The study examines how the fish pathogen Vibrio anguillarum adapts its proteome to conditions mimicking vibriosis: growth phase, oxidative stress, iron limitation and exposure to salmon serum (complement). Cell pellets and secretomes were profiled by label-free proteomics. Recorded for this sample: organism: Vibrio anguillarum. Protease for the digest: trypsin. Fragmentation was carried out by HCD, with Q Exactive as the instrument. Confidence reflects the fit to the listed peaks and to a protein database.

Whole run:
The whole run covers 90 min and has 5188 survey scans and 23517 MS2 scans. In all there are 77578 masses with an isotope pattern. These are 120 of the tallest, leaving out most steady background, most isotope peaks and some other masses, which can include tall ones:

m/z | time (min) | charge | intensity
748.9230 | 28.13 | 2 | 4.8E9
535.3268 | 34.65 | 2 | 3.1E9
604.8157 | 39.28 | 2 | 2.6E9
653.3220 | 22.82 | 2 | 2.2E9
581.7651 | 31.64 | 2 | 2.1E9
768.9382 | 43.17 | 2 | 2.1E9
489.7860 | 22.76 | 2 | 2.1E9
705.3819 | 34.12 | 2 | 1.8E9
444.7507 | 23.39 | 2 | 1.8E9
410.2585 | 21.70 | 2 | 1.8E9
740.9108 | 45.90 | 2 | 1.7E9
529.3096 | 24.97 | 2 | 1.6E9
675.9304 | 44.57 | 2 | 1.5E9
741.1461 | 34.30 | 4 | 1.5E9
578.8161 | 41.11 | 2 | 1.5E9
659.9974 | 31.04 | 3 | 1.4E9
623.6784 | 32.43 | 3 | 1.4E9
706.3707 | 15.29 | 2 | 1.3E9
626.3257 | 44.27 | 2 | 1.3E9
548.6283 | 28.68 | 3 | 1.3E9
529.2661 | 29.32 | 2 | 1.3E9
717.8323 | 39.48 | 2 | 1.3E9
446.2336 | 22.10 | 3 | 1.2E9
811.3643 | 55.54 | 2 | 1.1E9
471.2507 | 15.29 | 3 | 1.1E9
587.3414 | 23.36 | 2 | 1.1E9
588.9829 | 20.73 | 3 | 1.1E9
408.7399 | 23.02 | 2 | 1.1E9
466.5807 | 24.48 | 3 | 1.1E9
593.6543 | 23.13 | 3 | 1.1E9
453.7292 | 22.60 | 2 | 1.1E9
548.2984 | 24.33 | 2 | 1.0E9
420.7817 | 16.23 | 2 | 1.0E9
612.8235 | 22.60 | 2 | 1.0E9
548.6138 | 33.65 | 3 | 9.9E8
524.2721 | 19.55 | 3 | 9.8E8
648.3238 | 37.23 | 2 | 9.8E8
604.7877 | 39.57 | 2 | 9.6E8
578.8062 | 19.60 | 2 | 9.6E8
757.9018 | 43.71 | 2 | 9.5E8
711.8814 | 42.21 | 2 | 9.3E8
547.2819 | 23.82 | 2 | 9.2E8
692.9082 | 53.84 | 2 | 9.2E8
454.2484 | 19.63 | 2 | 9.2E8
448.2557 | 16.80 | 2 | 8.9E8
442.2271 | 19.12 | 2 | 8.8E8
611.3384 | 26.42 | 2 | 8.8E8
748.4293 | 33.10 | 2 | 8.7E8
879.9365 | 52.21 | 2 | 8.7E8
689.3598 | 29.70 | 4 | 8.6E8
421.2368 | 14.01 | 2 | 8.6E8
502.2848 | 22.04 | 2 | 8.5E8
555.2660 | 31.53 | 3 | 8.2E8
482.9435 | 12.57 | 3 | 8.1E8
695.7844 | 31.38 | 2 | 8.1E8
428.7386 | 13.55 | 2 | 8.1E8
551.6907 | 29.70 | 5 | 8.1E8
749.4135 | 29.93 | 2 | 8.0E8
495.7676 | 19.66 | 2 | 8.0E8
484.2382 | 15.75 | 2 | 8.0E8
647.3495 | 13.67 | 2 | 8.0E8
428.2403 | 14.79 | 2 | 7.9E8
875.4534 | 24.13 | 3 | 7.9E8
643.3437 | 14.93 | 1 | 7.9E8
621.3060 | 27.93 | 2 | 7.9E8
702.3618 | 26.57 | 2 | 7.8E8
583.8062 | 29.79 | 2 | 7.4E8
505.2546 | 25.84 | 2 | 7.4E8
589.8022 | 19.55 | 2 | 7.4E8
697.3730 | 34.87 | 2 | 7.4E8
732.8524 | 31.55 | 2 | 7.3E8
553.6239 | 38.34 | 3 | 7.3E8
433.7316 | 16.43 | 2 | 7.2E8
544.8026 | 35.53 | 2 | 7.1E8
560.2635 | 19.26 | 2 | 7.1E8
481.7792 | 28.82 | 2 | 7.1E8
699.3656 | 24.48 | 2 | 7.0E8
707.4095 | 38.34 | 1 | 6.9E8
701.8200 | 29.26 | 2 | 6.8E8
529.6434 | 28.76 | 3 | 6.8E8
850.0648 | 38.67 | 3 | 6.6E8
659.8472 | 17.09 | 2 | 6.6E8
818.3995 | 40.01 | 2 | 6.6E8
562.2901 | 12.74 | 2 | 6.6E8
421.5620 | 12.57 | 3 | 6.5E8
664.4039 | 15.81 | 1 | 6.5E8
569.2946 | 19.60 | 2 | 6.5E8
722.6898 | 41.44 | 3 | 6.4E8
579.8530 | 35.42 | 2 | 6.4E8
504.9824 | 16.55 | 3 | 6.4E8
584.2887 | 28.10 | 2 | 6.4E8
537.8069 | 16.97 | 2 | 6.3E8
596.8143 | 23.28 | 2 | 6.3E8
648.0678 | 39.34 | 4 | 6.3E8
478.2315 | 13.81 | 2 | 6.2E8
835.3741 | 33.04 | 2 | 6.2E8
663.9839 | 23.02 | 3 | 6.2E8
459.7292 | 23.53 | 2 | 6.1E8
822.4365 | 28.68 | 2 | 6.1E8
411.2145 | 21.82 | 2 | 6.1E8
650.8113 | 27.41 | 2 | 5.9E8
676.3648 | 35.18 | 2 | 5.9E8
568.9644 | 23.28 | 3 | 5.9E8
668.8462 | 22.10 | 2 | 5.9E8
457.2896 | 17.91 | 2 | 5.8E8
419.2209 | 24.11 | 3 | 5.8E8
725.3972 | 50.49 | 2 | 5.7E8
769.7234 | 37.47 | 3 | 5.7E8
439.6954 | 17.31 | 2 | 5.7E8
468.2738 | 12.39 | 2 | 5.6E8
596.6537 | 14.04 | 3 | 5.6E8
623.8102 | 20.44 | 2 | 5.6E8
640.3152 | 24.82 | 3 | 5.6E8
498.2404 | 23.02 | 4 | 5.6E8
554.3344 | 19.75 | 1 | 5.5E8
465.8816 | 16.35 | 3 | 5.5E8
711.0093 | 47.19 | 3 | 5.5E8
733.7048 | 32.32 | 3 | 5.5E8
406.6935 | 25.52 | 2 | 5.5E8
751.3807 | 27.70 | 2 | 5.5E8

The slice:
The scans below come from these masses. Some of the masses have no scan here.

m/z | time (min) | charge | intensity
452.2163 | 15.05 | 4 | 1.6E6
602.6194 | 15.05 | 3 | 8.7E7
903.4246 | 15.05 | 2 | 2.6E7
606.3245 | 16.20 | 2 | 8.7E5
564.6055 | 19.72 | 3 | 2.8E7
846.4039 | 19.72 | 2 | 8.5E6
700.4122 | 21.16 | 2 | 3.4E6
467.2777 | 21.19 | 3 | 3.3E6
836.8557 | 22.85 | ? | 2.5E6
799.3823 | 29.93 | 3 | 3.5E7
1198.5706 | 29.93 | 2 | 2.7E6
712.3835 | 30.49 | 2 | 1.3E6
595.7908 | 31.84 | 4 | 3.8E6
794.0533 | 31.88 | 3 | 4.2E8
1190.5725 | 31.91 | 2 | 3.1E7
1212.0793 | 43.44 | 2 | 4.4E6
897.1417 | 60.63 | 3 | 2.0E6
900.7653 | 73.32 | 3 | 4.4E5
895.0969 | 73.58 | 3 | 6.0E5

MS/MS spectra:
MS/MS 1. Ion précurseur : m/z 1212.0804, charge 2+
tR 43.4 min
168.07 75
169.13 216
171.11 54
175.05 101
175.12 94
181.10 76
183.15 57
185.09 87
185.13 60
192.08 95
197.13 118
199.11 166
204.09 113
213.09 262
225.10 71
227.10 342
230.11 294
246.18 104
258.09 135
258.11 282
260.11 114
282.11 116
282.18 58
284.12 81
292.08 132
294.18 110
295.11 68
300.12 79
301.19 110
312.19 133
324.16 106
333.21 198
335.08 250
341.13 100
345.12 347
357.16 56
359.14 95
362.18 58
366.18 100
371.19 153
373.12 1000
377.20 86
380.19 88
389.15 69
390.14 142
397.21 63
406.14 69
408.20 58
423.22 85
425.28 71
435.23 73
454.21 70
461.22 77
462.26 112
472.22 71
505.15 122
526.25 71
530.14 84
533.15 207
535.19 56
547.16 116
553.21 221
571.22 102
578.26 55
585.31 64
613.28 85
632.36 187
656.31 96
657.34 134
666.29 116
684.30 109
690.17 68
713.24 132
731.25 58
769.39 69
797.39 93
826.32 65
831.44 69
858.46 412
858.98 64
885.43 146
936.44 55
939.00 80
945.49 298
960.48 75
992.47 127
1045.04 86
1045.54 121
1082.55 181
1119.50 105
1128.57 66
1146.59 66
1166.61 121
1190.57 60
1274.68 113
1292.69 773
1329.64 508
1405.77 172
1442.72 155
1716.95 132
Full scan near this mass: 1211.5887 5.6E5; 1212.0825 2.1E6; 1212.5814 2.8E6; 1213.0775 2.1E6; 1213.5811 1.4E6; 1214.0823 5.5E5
Match: [+43.0058]-MC[+57.0215]PDC[+57.0215]PTLLPLHSPEGLESVK
P(correct): 85%
Explained peaks: 246.18 is y2 +VK | 333.21 is y3 +S | 462.26 is y4 +E | 632.36 is y6 +GL | 858.46 is y8 +PE | 945.49 is y9 +S | 1082.55 is y10 +H | 1292.69 is y12 +PL | 1405.77 is y13 +L | 1716.95 is y16 +PTL | 858.98 is y16^2 | 939.00 is y17^2 +C[+57.0215] | 1045.04 is y19^2 +PD | 175.05 is b1 +[+43.0058]-M | 335.08 is b2 +C[+57.0215] | 547.16 is b4 +PD | 1274.68 is y12-H2O | 284.12 is int PEG | 294.18 is int PTL-H2O | 312.19 is int PTL | 341.13 is int C[+57.0215]PT-H2O | 359.14 is int C[+57.0215]PT | 373.12 is int C[+57.0215]PD | 397.21 is int PEGL | 425.28 is int PTLL | 435.23 is int PLHS | 472.22 is int C[+57.0215]PTL | 526.25 is int PEGLE | 533.15 is int C[+57.0215]PDC[+57.0215] | 571.22 is int PDC[+57.0215]PT | 613.28 is int PEGLES | 684.30 is int PDC[+57.0215]PTL | 1045.54 is y19^2 13C

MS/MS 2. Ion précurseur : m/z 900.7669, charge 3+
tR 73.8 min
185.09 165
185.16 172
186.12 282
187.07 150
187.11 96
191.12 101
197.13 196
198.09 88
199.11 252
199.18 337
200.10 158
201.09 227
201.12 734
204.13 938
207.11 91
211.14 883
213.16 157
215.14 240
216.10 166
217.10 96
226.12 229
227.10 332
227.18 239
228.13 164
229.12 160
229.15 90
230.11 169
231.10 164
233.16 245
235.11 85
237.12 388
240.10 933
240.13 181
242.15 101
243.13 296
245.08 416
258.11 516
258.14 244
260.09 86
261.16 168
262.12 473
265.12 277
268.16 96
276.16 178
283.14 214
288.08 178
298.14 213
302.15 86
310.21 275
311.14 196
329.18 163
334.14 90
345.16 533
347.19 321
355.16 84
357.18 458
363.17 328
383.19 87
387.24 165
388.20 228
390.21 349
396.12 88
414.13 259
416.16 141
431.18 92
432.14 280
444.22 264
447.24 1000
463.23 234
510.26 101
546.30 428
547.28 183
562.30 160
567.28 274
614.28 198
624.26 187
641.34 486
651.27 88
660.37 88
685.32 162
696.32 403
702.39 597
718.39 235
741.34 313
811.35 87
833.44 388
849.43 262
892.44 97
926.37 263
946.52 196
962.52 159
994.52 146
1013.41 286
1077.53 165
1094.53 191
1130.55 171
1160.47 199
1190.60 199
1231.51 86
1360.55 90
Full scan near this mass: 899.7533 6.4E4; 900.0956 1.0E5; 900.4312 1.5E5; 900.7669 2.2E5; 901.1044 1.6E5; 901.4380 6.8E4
Match: GDDGSPLVTYYGTTYFLM[+15.9949]GVVGWGK as its M+1 isotope
P(correct): 90%
Explained peaks: 204.13 is y2 +GK | 390.21 is y3 +W | 447.24 is y4 +G | 546.30 is y5 +V | 702.39 is y7 +GV | 849.43 is y8 +M[+15.9949] | 962.52 is y9 +L | 288.08 is b3 +GDD | 432.14 is b5 +GS | 741.34 is b8 +PLV | 186.12 is y2-H2O | 187.11 is y2-NH3 | 1077.53 is y19-NH3^2 | 414.13 is b5-H2O | 624.26 is b7-H2O | 260.09 is a3 | 310.21 is int PLV

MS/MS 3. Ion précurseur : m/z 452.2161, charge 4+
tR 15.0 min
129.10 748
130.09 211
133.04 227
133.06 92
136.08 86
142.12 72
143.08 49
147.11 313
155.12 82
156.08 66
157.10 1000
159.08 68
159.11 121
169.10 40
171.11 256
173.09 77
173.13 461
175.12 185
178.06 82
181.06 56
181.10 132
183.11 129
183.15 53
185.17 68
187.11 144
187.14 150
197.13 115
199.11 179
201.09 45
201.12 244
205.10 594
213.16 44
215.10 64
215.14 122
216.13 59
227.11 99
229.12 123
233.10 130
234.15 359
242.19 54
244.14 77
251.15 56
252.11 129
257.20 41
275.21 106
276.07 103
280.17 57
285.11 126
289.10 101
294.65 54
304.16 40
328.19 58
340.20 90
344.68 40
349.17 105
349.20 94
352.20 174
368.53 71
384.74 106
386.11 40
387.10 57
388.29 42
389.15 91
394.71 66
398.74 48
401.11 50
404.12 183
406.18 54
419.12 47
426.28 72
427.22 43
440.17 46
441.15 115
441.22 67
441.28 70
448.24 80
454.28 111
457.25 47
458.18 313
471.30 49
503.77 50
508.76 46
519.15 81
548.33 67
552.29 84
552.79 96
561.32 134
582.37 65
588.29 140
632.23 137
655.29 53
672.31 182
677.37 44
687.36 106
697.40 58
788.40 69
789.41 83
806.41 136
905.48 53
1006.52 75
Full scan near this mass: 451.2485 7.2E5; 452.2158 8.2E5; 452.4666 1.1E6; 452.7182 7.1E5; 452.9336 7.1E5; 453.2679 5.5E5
Match: IDC[+57.0215]QDAPTVEEC[+57.0215]IKK
P(correct): 99%
Explained peaks: 147.11 is y1 +K | 275.21 is y2 +K | 388.29 is y3 +I | 548.33 is y4 +C[+57.0215] | 677.37 is y5 +E | 806.41 is y6 +E | 905.48 is y7 +V | 1006.52 is y8 +T | 503.77 is y8^2 | 552.29 is y9^2 +P | 368.53 is y9^3 | 229.12 is b2 +ID | 389.15 is b3 +C[+57.0215] | 632.23 is b5 +QD | 129.10 is y1-H2O | 130.09 is y1-NH3 | 257.20 is y2-H2O | 788.40 is y6-H2O | 394.71 is y6-H2O^2 | 201.12 is a2 | 133.04 is imm C(cam) | 552.79 is y9^2 13C
Further peaks fit a co-eluting peptide: SRPLKDVLVDSK/3 at m/z 452.93, with 234.15 is y2 | 244.14 is b2 | 349.17 is y3 | 448.24 is y4 | 454.28 is b4 | 561.32 is y5 | 582.37 is b5 | 697.40 is b6

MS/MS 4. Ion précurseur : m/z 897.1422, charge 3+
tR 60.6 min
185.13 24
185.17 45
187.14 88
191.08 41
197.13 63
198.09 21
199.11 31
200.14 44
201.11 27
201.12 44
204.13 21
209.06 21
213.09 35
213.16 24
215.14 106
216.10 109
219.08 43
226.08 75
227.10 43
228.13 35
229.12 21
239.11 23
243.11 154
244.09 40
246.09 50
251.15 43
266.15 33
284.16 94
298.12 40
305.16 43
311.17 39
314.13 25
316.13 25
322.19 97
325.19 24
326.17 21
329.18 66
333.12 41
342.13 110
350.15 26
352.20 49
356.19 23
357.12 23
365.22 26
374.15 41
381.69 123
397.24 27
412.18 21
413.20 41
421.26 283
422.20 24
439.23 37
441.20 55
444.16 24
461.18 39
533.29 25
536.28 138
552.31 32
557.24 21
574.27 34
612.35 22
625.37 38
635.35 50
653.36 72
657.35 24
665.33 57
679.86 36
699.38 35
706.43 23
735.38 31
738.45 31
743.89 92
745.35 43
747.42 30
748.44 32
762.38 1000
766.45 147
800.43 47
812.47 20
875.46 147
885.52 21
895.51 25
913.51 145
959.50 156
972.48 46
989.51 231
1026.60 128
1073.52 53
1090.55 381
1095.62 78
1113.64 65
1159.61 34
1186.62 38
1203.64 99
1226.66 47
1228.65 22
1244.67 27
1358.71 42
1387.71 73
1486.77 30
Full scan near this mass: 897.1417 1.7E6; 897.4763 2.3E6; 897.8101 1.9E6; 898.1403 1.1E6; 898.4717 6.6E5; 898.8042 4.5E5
Match: LTSLTHLFLSMNQLTNLPEDVFR
P(correct): 99%
Explained peaks: 322.19 is y2 +FR | 421.26 is y3 +V | 536.28 is y4 +D | 665.33 is y5 +E | 762.38 is y6 +P | 381.69 is y6^2 | 875.46 is y7 +L | 989.51 is y8 +N | 1090.55 is y9 +T | 1203.64 is y10 +L | 215.14 is b2 +LT | 653.36 is b6 | 766.45 is b7 +L | 913.51 is b8 +F | 1026.60 is b9 +L | 1113.64 is b10 +S | 1244.67 is b11 +M | 1358.71 is b12 +N | 679.86 is b12^2 | 1486.77 is b13 +Q | 743.89 is b13^2 | 800.43 is b14^2 +L | 305.16 is y2-NH3 | 745.35 is y6-NH3 | 972.48 is y8-NH3 | 1073.52 is y9-NH3 | 1186.62 is y10-NH3 | 657.35 is y11-H2O^2 | 197.13 is b2-H2O | 284.16 is b3-H2O | 397.24 is b4-H2O | 635.35 is b6-H2O | 748.44 is b7-H2O | 895.51 is b8-H2O | 1095.62 is b10-H2O | 1226.66 is b11-H2O | 735.38 is b13-NH3^2 | 187.14 is a2 | 625.37 is a6 | 738.45 is a7 | 885.52 is a8 | 191.08 is int SM-CO | 198.09 is int TN-H2O | 199.11 is int PE-CO | 200.14 is int NL-CO | 201.12 is int SL | 216.10 is int TN | 219.08 is int SM | 227.10 is int PE | 228.13 is int NL | 239.11 is int TH | 243.11 is int NQ | 246.09 is int MN | 251.15 is int HL | 311.17 is int LTN-H2O | 325.19 is int NLP | 329.18 is int LTN | 333.12 is int SMN | 342.13 is int PED | 352.20 is int LTH | 356.19 is int NQL | 374.15 is int MNQ | 439.23 is int SLTH | 441.20 is int PEDV | 461.18 is int SMNQ

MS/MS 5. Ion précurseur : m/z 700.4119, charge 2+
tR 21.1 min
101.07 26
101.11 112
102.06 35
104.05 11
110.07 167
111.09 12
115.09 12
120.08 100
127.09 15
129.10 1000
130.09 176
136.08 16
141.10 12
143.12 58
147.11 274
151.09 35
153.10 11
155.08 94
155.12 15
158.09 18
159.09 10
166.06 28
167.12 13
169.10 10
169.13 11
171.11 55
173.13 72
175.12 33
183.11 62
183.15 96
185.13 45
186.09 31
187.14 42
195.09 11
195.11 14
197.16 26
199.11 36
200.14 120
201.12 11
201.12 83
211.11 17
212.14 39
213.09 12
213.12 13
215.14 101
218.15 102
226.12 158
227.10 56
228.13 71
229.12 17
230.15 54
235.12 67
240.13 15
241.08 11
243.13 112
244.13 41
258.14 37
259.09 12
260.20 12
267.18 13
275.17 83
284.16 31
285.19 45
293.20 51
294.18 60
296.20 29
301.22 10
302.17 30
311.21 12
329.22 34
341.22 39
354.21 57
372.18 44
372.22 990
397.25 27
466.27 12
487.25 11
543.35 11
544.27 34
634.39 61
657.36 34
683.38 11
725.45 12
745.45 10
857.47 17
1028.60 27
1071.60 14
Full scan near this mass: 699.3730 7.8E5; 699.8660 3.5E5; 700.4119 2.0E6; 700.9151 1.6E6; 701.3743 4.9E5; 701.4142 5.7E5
Match: KTVTLSIIGDPGAK
P(correct): 99%
Explained peaks: 147.11 is y1 +K | 218.15 is y2 +A | 275.17 is y3 +G | 372.22 is y4 +P | 487.25 is y5 +D | 544.27 is y6 +G | 657.36 is y7 +I | 857.47 is y9 +SI | 1071.60 is y11 +TL | 230.15 is b2 +KT | 329.22 is b3 +V | 543.35 is b5 +TL | 1028.60 is b10 | 129.10 is y1-H2O | 130.09 is y1-NH3 | 200.14 is y2-H2O | 201.12 is y2-NH3 | 258.14 is y3-NH3 | 354.21 is y4-H2O | 212.14 is b2-H2O | 213.12 is b2-NH3 | 311.21 is b3-H2O | 725.45 is b7-H2O | 101.11 is a1 | 301.22 is a3 | 226.12 is int PGA | 284.16 is int TVT-H2O | 302.17 is int TVT

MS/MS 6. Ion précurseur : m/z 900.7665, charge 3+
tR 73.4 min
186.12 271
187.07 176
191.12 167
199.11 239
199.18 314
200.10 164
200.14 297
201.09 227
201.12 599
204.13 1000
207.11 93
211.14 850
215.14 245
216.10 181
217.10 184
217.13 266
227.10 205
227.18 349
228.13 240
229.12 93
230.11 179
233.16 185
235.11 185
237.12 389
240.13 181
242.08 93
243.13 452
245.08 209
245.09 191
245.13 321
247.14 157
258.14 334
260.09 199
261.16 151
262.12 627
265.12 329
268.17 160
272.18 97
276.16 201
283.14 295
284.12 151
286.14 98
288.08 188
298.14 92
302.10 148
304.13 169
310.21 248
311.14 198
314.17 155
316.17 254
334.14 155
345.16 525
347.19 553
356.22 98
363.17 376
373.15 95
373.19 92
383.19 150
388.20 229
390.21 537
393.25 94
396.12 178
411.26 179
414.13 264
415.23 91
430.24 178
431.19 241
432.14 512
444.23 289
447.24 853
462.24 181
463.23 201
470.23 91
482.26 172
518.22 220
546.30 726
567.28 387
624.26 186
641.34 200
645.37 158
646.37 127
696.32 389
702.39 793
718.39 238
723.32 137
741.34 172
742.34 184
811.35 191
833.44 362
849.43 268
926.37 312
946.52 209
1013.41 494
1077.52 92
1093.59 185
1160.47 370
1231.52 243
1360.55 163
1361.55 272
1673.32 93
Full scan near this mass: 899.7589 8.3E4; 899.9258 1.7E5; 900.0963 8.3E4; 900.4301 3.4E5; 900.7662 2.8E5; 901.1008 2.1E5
Match: GDDGSPLVTYYGTTYFLM[+15.9949]GVVGWGK as its M+1 isotope
P(correct): 90%
Explained peaks: 204.13 is y2 +GK | 390.21 is y3 +W | 447.24 is y4 +G | 546.30 is y5 +V | 645.37 is y6 +V | 702.39 is y7 +G | 849.43 is y8 +M[+15.9949] | 288.08 is b3 +GDD | 432.14 is b5 +GS | 741.34 is b8 +PLV | 186.12 is y2-H2O | 373.19 is y3-NH3 | 414.13 is b5-H2O | 624.26 is b7-H2O | 260.09 is a3 | 304.13 is int M[+15.9949]GV | 310.21 is int PLV | 411.26 is int PLVT

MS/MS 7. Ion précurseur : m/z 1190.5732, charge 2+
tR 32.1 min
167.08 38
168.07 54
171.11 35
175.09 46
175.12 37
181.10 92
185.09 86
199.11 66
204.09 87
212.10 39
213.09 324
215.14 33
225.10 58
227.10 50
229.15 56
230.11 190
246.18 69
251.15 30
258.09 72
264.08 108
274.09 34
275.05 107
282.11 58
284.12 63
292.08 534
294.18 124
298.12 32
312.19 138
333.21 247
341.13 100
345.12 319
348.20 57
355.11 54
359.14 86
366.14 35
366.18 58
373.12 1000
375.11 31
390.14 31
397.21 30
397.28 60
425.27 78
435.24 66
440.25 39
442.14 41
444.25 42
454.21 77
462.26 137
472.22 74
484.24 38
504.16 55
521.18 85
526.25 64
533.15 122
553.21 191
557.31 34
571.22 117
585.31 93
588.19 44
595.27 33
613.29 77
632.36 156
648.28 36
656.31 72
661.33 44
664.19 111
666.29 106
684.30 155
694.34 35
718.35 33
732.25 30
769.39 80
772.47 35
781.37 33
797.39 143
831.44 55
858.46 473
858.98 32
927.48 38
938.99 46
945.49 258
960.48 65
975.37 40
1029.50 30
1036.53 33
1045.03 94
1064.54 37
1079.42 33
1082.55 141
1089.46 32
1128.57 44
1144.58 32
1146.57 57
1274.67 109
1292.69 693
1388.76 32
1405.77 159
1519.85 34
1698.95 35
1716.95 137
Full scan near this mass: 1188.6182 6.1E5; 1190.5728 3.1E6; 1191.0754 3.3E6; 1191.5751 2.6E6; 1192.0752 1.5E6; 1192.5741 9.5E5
Relative to scan 1, this peptide measures about 43.01 Da lighter. Shared peaks include scan 1's y9, y10, y12, y13, y16, y16^2, y17^2 and y19^2. Shifted by that mass: scan 1's b2 to 292.08, b4 to 504.16.
Match: MC[+57.0215]PDC[+57.0215]PTLLPLHSPEGLESVK
P(correct): 99%
Explained peaks: 246.18 is y2 +VK | 333.21 is y3 +S | 462.26 is y4 +E | 632.36 is y6 +GL | 858.46 is y8 +PE | 945.49 is y9 +S | 1082.55 is y10 +H | 1292.69 is y12 +PL | 1405.77 is y13 +L | 1716.95 is y16 +PTL | 858.98 is y16^2 | 938.99 is y17^2 +C[+57.0215] | 1045.03 is y19^2 +PD | 292.08 is b2 +MC[+57.0215] | 504.16 is b4 +PD | 664.19 is b5 +C[+57.0215] | 975.37 is b8 +PTL | 229.15 is y2-NH3 | 444.25 is y4-H2O | 927.48 is y9-H2O | 1064.54 is y10-H2O | 1274.67 is y12-H2O | 1698.95 is y16-H2O | 264.08 is a2 | 284.12 is int PEG | 294.18 is int PTL-H2O | 312.19 is int PTL | 341.13 is int C[+57.0215]PT-H2O | 348.20 is int PLH | 359.14 is int C[+57.0215]PT | 373.12 is int C[+57.0215]PD | 397.21 is int PEGL | 425.27 is int PTLL | 435.24 is int PLHS | 472.22 is int C[+57.0215]PTL | 526.25 is int PEGLE | 533.15 is int C[+57.0215]PDC[+57.0215] | 571.22 is int PDC[+57.0215]PT | 613.29 is int PEGLES | 661.33 is int PLHSPE | 684.30 is int PDC[+57.0215]PTL

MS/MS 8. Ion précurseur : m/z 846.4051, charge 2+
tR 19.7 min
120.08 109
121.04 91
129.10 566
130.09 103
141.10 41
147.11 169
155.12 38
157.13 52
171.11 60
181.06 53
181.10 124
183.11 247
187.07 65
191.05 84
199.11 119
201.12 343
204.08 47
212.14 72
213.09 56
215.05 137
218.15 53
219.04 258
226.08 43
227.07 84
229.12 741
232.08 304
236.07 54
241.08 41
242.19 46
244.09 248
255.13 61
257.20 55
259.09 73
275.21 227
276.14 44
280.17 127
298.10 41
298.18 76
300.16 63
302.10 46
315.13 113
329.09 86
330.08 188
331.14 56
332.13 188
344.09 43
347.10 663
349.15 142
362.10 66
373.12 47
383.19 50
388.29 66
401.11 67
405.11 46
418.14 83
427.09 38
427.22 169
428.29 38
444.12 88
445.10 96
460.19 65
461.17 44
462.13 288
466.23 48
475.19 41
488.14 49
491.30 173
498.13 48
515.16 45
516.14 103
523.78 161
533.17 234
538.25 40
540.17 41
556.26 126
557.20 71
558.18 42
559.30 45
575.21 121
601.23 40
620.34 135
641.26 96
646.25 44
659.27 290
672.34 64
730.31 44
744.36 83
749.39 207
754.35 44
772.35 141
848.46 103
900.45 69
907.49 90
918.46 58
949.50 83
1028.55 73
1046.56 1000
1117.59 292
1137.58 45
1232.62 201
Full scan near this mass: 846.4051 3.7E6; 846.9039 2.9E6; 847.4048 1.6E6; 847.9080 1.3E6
Relative to scan 3, this peptide measures about 114.04 Da lighter. The peaks in common include scan 3's b2, y1, y2 and y3.
Match: IDCQDAPTVEECIKK
P(correct): 99%
Explained peaks: 147.11 is y1 +K | 275.21 is y2 +K | 388.29 is y3 +I | 491.30 is y4 +C | 620.34 is y5 +E | 749.39 is y6 +E | 848.46 is y7 +V | 949.50 is y8 +T | 1046.56 is y9 +P | 523.78 is y9^2 | 1117.59 is y10 +A | 559.30 is y10^2 | 1232.62 is y11 +D | 229.12 is b2 +ID | 332.13 is b3 +C | 460.19 is b4 +Q | 575.21 is b5 +D | 646.25 is b6 +A | 129.10 is y1-H2O | 130.09 is y1-NH3 | 257.20 is y2-H2O | 1028.55 is y9-H2O | 672.34 is y12-NH3^2 | 557.20 is b5-H2O | 558.18 is b5-NH3 | 201.12 is a2 | 280.17 is int PTV-H2O | 298.18 is int PTV | 315.13 is int QDA | 344.09 is int EEC-H2O | 347.10 is int DCQ | 362.10 is int EEC | 418.14 is int CQDA | 427.22 is int PTVE | 461.17 is int VEEC | 462.13 is int DCQD | 475.19 is int EECI | 556.26 is int PTVEE | 659.27 is int PTVEEC

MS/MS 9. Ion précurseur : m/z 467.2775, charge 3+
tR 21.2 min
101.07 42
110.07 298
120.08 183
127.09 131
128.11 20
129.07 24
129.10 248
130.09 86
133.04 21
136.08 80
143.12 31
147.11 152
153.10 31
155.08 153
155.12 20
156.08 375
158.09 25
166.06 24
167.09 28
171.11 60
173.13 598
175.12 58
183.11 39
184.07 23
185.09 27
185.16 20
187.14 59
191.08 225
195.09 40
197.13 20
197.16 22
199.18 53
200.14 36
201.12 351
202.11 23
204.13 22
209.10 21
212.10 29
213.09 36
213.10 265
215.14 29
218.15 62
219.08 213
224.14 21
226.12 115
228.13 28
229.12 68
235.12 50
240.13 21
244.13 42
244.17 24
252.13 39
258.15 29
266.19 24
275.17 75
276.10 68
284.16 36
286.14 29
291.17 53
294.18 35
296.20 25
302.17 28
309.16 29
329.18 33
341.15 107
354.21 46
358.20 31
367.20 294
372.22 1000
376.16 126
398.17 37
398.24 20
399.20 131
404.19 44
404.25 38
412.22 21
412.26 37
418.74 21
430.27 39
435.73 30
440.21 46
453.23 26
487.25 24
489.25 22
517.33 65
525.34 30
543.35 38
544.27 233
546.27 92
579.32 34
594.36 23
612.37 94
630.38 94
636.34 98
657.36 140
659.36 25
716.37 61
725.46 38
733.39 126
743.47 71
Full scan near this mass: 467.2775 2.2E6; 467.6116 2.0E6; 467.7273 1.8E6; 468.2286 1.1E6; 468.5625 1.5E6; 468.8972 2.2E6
Same neutral mass as scan 5, in a different charge state and at about the same time. Recurring here: scan 5's b5, y1, y2, y3, y4, y5, y6 and y7.
Match: KTVTLSIIGDPGAK
P(correct): 99%
Explained peaks: 147.11 is y1 +K | 218.15 is y2 +A | 275.17 is y3 +G | 372.22 is y4 +P | 487.25 is y5 +D | 244.13 is y5^2 | 544.27 is y6 +G | 657.36 is y7 +I | 329.18 is y7^2 | 430.27 is b4 | 543.35 is b5 +L | 630.38 is b6 +S | 743.47 is b7 +I | 129.10 is y1-H2O | 130.09 is y1-NH3 | 200.14 is y2-H2O | 201.12 is y2-NH3 | 258.15 is y3-NH3 | 354.21 is y4-H2O | 412.26 is b4-H2O | 525.34 is b5-H2O | 612.37 is b6-H2O | 725.46 is b7-H2O | 226.12 is int PGA | 284.16 is int TVT-H2O | 286.14 is int IGD | 302.17 is int TVT | 341.15 is int DPGA

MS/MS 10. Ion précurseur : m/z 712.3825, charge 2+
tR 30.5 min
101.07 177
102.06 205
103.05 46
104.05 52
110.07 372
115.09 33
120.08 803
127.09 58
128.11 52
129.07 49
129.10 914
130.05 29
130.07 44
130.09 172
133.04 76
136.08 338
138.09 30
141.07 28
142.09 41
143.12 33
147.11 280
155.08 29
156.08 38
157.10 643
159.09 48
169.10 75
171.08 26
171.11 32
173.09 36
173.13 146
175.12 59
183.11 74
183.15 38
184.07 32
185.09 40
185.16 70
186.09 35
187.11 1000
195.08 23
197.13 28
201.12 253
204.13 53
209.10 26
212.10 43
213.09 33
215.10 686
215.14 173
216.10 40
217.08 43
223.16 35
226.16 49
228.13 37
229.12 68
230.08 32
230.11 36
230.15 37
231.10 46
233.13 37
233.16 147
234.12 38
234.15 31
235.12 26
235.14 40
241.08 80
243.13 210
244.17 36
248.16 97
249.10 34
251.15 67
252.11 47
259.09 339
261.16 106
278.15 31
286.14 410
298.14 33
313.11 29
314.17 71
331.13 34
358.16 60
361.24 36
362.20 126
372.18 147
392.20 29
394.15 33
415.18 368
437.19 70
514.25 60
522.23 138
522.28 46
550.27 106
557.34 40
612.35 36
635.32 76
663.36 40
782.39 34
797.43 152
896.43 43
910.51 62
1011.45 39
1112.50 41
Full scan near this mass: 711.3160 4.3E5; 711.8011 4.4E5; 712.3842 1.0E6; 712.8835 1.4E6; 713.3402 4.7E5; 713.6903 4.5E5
Match: [+43.0058]-LEEVIGQNHITK
P(correct): 90%
Explained peaks: 147.11 is y1 +K | 248.16 is y2 +T | 361.24 is y3 +I | 612.35 is y5 +NH | 797.43 is y7 +GQ | 910.51 is y8 +I | 157.10 is b1 +[+43.0058]-L | 286.14 is b2 +E | 415.18 is b3 +E | 514.25 is b4 +V | 130.09 is y1-NH3 | 230.15 is y2-H2O | 129.10 is a1 | 358.16 is int EEV | 437.19 is int GQNH | 101.07 is imm Q | 102.06 is imm E | 110.07 is imm H

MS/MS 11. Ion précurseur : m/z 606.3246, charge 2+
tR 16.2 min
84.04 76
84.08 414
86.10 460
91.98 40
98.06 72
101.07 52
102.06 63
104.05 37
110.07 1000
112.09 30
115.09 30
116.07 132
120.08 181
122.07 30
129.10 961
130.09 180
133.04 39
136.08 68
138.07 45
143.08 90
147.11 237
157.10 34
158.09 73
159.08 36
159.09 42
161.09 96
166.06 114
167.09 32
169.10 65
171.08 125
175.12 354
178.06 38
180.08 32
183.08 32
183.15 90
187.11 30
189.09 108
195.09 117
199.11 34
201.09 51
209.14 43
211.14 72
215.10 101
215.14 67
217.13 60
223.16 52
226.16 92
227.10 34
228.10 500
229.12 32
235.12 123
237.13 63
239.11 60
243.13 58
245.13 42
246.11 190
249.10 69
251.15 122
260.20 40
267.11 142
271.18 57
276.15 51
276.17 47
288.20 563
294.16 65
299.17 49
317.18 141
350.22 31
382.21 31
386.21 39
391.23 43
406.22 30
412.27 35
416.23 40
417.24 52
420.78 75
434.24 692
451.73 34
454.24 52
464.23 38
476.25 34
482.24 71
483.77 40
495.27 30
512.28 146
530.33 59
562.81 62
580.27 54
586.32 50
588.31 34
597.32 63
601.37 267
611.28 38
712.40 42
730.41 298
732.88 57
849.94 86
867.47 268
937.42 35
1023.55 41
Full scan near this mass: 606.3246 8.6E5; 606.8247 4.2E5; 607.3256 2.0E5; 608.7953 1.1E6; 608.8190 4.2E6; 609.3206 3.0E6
Match: STGVHEALELR
P(correct): 99%
Explained peaks: 175.12 is y1 +R | 288.20 is y2 +L | 417.24 is y3 +E | 530.33 is y4 +L | 601.37 is y5 +A | 730.41 is y6 +E | 867.47 is y7 +H | 434.24 is y7^2 | 483.77 is y8^2 +V | 1023.55 is y9 +G | 512.28 is y9^2 | 562.81 is y10^2 +T | 189.09 is b2 +ST | 246.11 is b3 +G | 482.24 is b5 +VH | 611.28 is b6 +E | 158.09 is y1-NH3 | 271.18 is y2-NH3 | 712.40 is y6-H2O | 171.08 is b2-H2O | 228.10 is b3-H2O | 464.23 is b5-H2O | 161.09 is a2 | 454.24 is a5 | 597.32 is precursor-H2O^2 | 129.10 is int GV-CO | 157.10 is int GV | 159.08 is int TG | 183.08 is int EA-H2O | 201.09 is int EA | 209.14 is int VH-CO | 215.14 is int LE-CO | 237.13 is int VH | 239.11 is int HE-CO | 243.13 is int LE | 249.10 is int HE-H2O | 267.11 is int HE | 294.16 is int GVH | 84.04 is imm E-H2O | 86.10 is imm L/I | 102.06 is imm E | 110.07 is imm H | 112.09 is imm R-NH3

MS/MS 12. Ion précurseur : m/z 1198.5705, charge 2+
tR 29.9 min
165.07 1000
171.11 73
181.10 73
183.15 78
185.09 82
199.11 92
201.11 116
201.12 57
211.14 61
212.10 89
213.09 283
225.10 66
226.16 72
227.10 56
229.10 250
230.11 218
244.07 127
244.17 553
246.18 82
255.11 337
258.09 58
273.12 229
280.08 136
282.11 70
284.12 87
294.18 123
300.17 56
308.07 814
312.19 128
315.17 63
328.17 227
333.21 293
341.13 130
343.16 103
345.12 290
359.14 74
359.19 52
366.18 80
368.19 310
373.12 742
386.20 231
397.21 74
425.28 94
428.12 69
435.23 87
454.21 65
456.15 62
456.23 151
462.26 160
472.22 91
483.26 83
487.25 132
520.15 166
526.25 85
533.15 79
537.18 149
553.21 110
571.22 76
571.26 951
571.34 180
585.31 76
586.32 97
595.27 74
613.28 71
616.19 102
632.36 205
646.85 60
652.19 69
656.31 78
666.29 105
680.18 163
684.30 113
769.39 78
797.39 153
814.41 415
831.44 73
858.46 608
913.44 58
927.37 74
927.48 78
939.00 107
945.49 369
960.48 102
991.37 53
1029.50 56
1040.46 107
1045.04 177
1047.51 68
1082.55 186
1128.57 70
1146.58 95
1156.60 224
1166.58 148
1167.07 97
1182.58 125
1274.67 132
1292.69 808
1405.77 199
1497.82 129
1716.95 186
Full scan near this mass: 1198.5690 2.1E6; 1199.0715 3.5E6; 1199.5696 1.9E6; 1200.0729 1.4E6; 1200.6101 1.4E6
Compared with scan 7, the neutral mass is about 15.99 Da heavier. Shared peaks include scan 7's y8, y9, y10, y12, y13, y16, y17^2 and y19^2. Moved by the same mass: that scan's b2 to 308.07, b4 to 520.15, b5 to 680.18, b8 to 991.37.
Match: M[+15.9949]C[+57.0215]PDC[+57.0215]PTLLPLHSPEGLESVK
P(correct): 99%
Explained peaks: 246.18 is y2 +VK | 333.21 is y3 +S | 462.26 is y4 +E | 632.36 is y6 +GL | 858.46 is y8 +PE | 945.49 is y9 +S | 1082.55 is y10 +H | 1292.69 is y12 +PL | 646.85 is y12^2 | 1405.77 is y13 +L | 1716.95 is y16 +PTL | 939.00 is y17^2 +C[+57.0215] | 1045.04 is y19^2 +PD | 308.07 is b2 +M[+15.9949]C[+57.0215] | 520.15 is b4 +PD | 680.18 is b5 +C[+57.0215] | 991.37 is b8 +PTL | 927.48 is y9-H2O | 1274.67 is y12-H2O | 244.07 is b2-CH4SO | 341.13 is b3-CH4SO | 456.15 is b4-CH4SO | 616.19 is b5-CH4SO | 927.37 is b8-CH4SO | 1040.46 is b9-CH4SO | 280.08 is a2 | 652.19 is a5 | 284.12 is int PEG | 294.18 is int PTL-H2O | 312.19 is int PTL | 359.14 is int C[+57.0215]PT | 373.12 is int C[+57.0215]PD | 397.21 is int PEGL | 425.28 is int PTLL | 435.23 is int PLHS | 472.22 is int C[+57.0215]PTL | 526.25 is int PEGLE | 533.15 is int C[+57.0215]PDC[+57.0215] | 571.22 is int PDC[+57.0215]PT | 613.28 is int PEGLES

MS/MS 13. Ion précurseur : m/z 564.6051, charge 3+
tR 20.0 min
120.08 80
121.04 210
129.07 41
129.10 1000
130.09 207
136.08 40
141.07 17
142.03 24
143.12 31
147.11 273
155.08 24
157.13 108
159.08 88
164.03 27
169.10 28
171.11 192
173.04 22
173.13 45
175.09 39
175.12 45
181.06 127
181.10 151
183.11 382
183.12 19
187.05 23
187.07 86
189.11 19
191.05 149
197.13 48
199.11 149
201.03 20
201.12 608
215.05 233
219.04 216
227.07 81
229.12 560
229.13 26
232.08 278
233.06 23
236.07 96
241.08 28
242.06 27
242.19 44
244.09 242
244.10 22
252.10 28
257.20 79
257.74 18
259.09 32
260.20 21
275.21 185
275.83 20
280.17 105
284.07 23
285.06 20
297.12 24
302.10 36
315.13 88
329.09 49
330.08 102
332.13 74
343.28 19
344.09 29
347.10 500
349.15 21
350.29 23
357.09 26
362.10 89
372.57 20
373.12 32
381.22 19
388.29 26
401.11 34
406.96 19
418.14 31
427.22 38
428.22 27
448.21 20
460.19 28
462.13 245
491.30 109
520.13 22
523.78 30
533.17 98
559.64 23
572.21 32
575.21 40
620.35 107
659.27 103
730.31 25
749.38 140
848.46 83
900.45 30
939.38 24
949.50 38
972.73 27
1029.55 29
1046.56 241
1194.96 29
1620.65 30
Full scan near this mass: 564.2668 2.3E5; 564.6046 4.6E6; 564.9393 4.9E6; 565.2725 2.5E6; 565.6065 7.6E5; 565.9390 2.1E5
The same neutral mass as scan 8, at another charge and at about the same time. Shared peaks include that scan's y3, y4, y5, y6, y7, y8, y9 and y9^2.
Match: IDCQDAPTVEECIKK
P(correct): 99%
Explained peaks: 147.11 is y1 +K | 275.21 is y2 +K | 388.29 is y3 +I | 491.30 is y4 +C | 620.35 is y5 +E | 749.38 is y6 +E | 848.46 is y7 +V | 949.50 is y8 +T | 1046.56 is y9 +P | 523.78 is y9^2 | 229.12 is b2 +ID | 332.13 is b3 +C | 460.19 is b4 +Q | 575.21 is b5 +D | 129.10 is y1-H2O | 130.09 is y1-NH3 | 257.20 is y2-H2O | 201.12 is a2 | 315.13 is int QDA | 344.09 is int EEC-H2O | 347.10 is int DCQ | 362.10 is int EEC | 418.14 is int CQDA | 427.22 is int PTVE | 462.13 is int DCQD | 659.27 is int PTVEEC

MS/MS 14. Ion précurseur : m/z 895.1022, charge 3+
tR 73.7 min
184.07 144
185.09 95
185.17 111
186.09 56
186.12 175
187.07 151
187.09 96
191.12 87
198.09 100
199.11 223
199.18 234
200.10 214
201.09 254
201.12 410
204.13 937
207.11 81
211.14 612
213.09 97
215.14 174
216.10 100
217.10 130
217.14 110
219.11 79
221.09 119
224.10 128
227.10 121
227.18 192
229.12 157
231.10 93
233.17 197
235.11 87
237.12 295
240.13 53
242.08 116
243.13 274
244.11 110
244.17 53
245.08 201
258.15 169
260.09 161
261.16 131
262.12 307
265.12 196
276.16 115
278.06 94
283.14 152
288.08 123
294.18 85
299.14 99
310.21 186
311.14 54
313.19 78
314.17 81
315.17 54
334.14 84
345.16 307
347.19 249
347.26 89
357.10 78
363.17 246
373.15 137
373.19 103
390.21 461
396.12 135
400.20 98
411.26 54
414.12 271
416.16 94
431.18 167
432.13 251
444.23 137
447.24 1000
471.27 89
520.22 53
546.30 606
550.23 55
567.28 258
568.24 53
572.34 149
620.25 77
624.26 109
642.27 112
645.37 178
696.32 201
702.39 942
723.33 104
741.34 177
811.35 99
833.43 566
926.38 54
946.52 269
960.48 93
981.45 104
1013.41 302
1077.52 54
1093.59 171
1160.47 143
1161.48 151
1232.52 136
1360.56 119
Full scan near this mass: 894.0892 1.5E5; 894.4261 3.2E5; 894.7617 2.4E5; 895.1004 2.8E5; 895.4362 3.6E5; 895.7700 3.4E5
Match: GDDGSPLVTYYGTTYFLMGVVGWGK
P(correct): 99%
Explained peaks: 204.13 is y2 +GK | 390.21 is y3 +W | 447.24 is y4 +G | 546.30 is y5 +V | 645.37 is y6 +V | 702.39 is y7 +G | 833.43 is y8 +M | 946.52 is y9 +L | 1093.59 is y10 +F | 288.08 is b3 +GDD | 432.13 is b5 +GS | 642.27 is b7 +PL | 741.34 is b8 +V | 186.12 is y2-H2O | 373.19 is y3-NH3 | 414.12 is b5-H2O | 624.26 is b7-H2O | 723.33 is b8-H2O | 260.09 is a3 | 310.21 is int PLV | 313.19 is int GVVG | 400.20 is int VGWG | 411.26 is int PLVT

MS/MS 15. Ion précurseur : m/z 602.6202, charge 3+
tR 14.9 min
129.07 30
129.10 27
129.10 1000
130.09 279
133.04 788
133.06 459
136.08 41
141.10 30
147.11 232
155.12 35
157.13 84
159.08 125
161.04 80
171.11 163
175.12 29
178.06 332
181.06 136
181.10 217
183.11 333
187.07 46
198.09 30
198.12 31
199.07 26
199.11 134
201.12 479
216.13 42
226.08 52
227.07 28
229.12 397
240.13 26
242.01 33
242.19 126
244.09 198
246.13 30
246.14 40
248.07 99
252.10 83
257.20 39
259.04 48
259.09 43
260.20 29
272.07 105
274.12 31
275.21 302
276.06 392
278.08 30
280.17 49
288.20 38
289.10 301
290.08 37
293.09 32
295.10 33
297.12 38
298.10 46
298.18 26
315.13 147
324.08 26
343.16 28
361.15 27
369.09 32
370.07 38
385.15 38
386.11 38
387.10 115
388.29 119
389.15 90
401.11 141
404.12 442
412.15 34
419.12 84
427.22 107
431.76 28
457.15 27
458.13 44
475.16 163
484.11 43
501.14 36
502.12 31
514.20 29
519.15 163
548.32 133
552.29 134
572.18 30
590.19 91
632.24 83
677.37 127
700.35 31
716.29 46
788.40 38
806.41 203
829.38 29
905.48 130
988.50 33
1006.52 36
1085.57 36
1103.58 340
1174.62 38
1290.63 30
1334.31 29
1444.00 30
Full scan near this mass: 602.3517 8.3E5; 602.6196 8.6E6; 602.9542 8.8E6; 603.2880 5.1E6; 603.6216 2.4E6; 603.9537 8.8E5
The same neutral mass as scan 3, in a different charge state and at about the same time. The peaks in common include scan 3's y2, y3, y4, y5, y6, y7, y8 and y9^2.
Match: IDC[+57.0215]QDAPTVEEC[+57.0215]IKK
P(correct): 99%
Explained peaks: 147.11 is y1 +K | 275.21 is y2 +K | 388.29 is y3 +I | 548.32 is y4 +C[+57.0215] | 677.37 is y5 +E | 806.41 is y6 +E | 905.48 is y7 +V | 1006.52 is y8 +T | 1103.58 is y9 +P | 552.29 is y9^2 | 1174.62 is y10 +A | 229.12 is b2 +ID | 389.15 is b3 +C[+57.0215] | 632.24 is b5 +QD | 129.10 is y1-H2O | 130.09 is y1-NH3 | 257.20 is y2-H2O | 788.40 is y6-H2O | 1085.57 is y9-H2O | 700.35 is y12-H2O^2 | 201.12 is a2 | 361.15 is a3 | 280.17 is int PTV-H2O | 298.18 is int PTV | 315.13 is int QDA | 401.11 is int EEC[+57.0215]-H2O | 404.12 is int DC[+57.0215]Q | 419.12 is int EEC[+57.0215] | 427.22 is int PTVE | 475.16 is int C[+57.0215]QDA | 519.15 is int DC[+57.0215]QD | 716.29 is int PTVEEC[+57.0215] | 133.04 is imm C(cam)

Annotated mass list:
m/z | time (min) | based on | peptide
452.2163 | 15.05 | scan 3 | IDC[+57.0215]QDAPTVEEC[+57.0215]IKK
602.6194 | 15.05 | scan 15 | IDC[+57.0215]QDAPTVEEC[+57.0215]IKK
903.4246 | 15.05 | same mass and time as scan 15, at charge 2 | IDC[+57.0215]QDAPTVEEC[+57.0215]IKK
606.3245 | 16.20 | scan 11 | STGVHEALELR
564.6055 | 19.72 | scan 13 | IDCQDAPTVEECIKK
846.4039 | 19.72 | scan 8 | IDCQDAPTVEECIKK
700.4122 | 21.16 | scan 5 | KTVTLSIIGDPGAK
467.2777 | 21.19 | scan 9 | KTVTLSIIGDPGAK
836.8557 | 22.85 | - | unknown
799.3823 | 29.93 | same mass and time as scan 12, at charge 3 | M[+15.9949]C[+57.0215]PDC[+57.0215]PTLLPLHSPEGLESVK
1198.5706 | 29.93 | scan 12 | M[+15.9949]C[+57.0215]PDC[+57.0215]PTLLPLHSPEGLESVK
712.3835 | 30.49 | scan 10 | [+43.0058]-LEEVIGQNHITK
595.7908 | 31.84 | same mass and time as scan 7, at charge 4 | MC[+57.0215]PDC[+57.0215]PTLLPLHSPEGLESVK
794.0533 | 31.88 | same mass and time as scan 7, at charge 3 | MC[+57.0215]PDC[+57.0215]PTLLPLHSPEGLESVK
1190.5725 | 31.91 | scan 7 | MC[+57.0215]PDC[+57.0215]PTLLPLHSPEGLESVK
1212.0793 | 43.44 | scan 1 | [+43.0058]-MC[+57.0215]PDC[+57.0215]PTLLPLHSPEGLESVK
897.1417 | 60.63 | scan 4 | LTSLTHLFLSMNQLTNLPEDVFR
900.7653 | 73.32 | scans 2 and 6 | GDDGSPLVTYYGTTYFLM[+15.9949]GVVGWGK as its M+1 isotope
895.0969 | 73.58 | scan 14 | GDDGSPLVTYYGTTYFLMGVVGWGK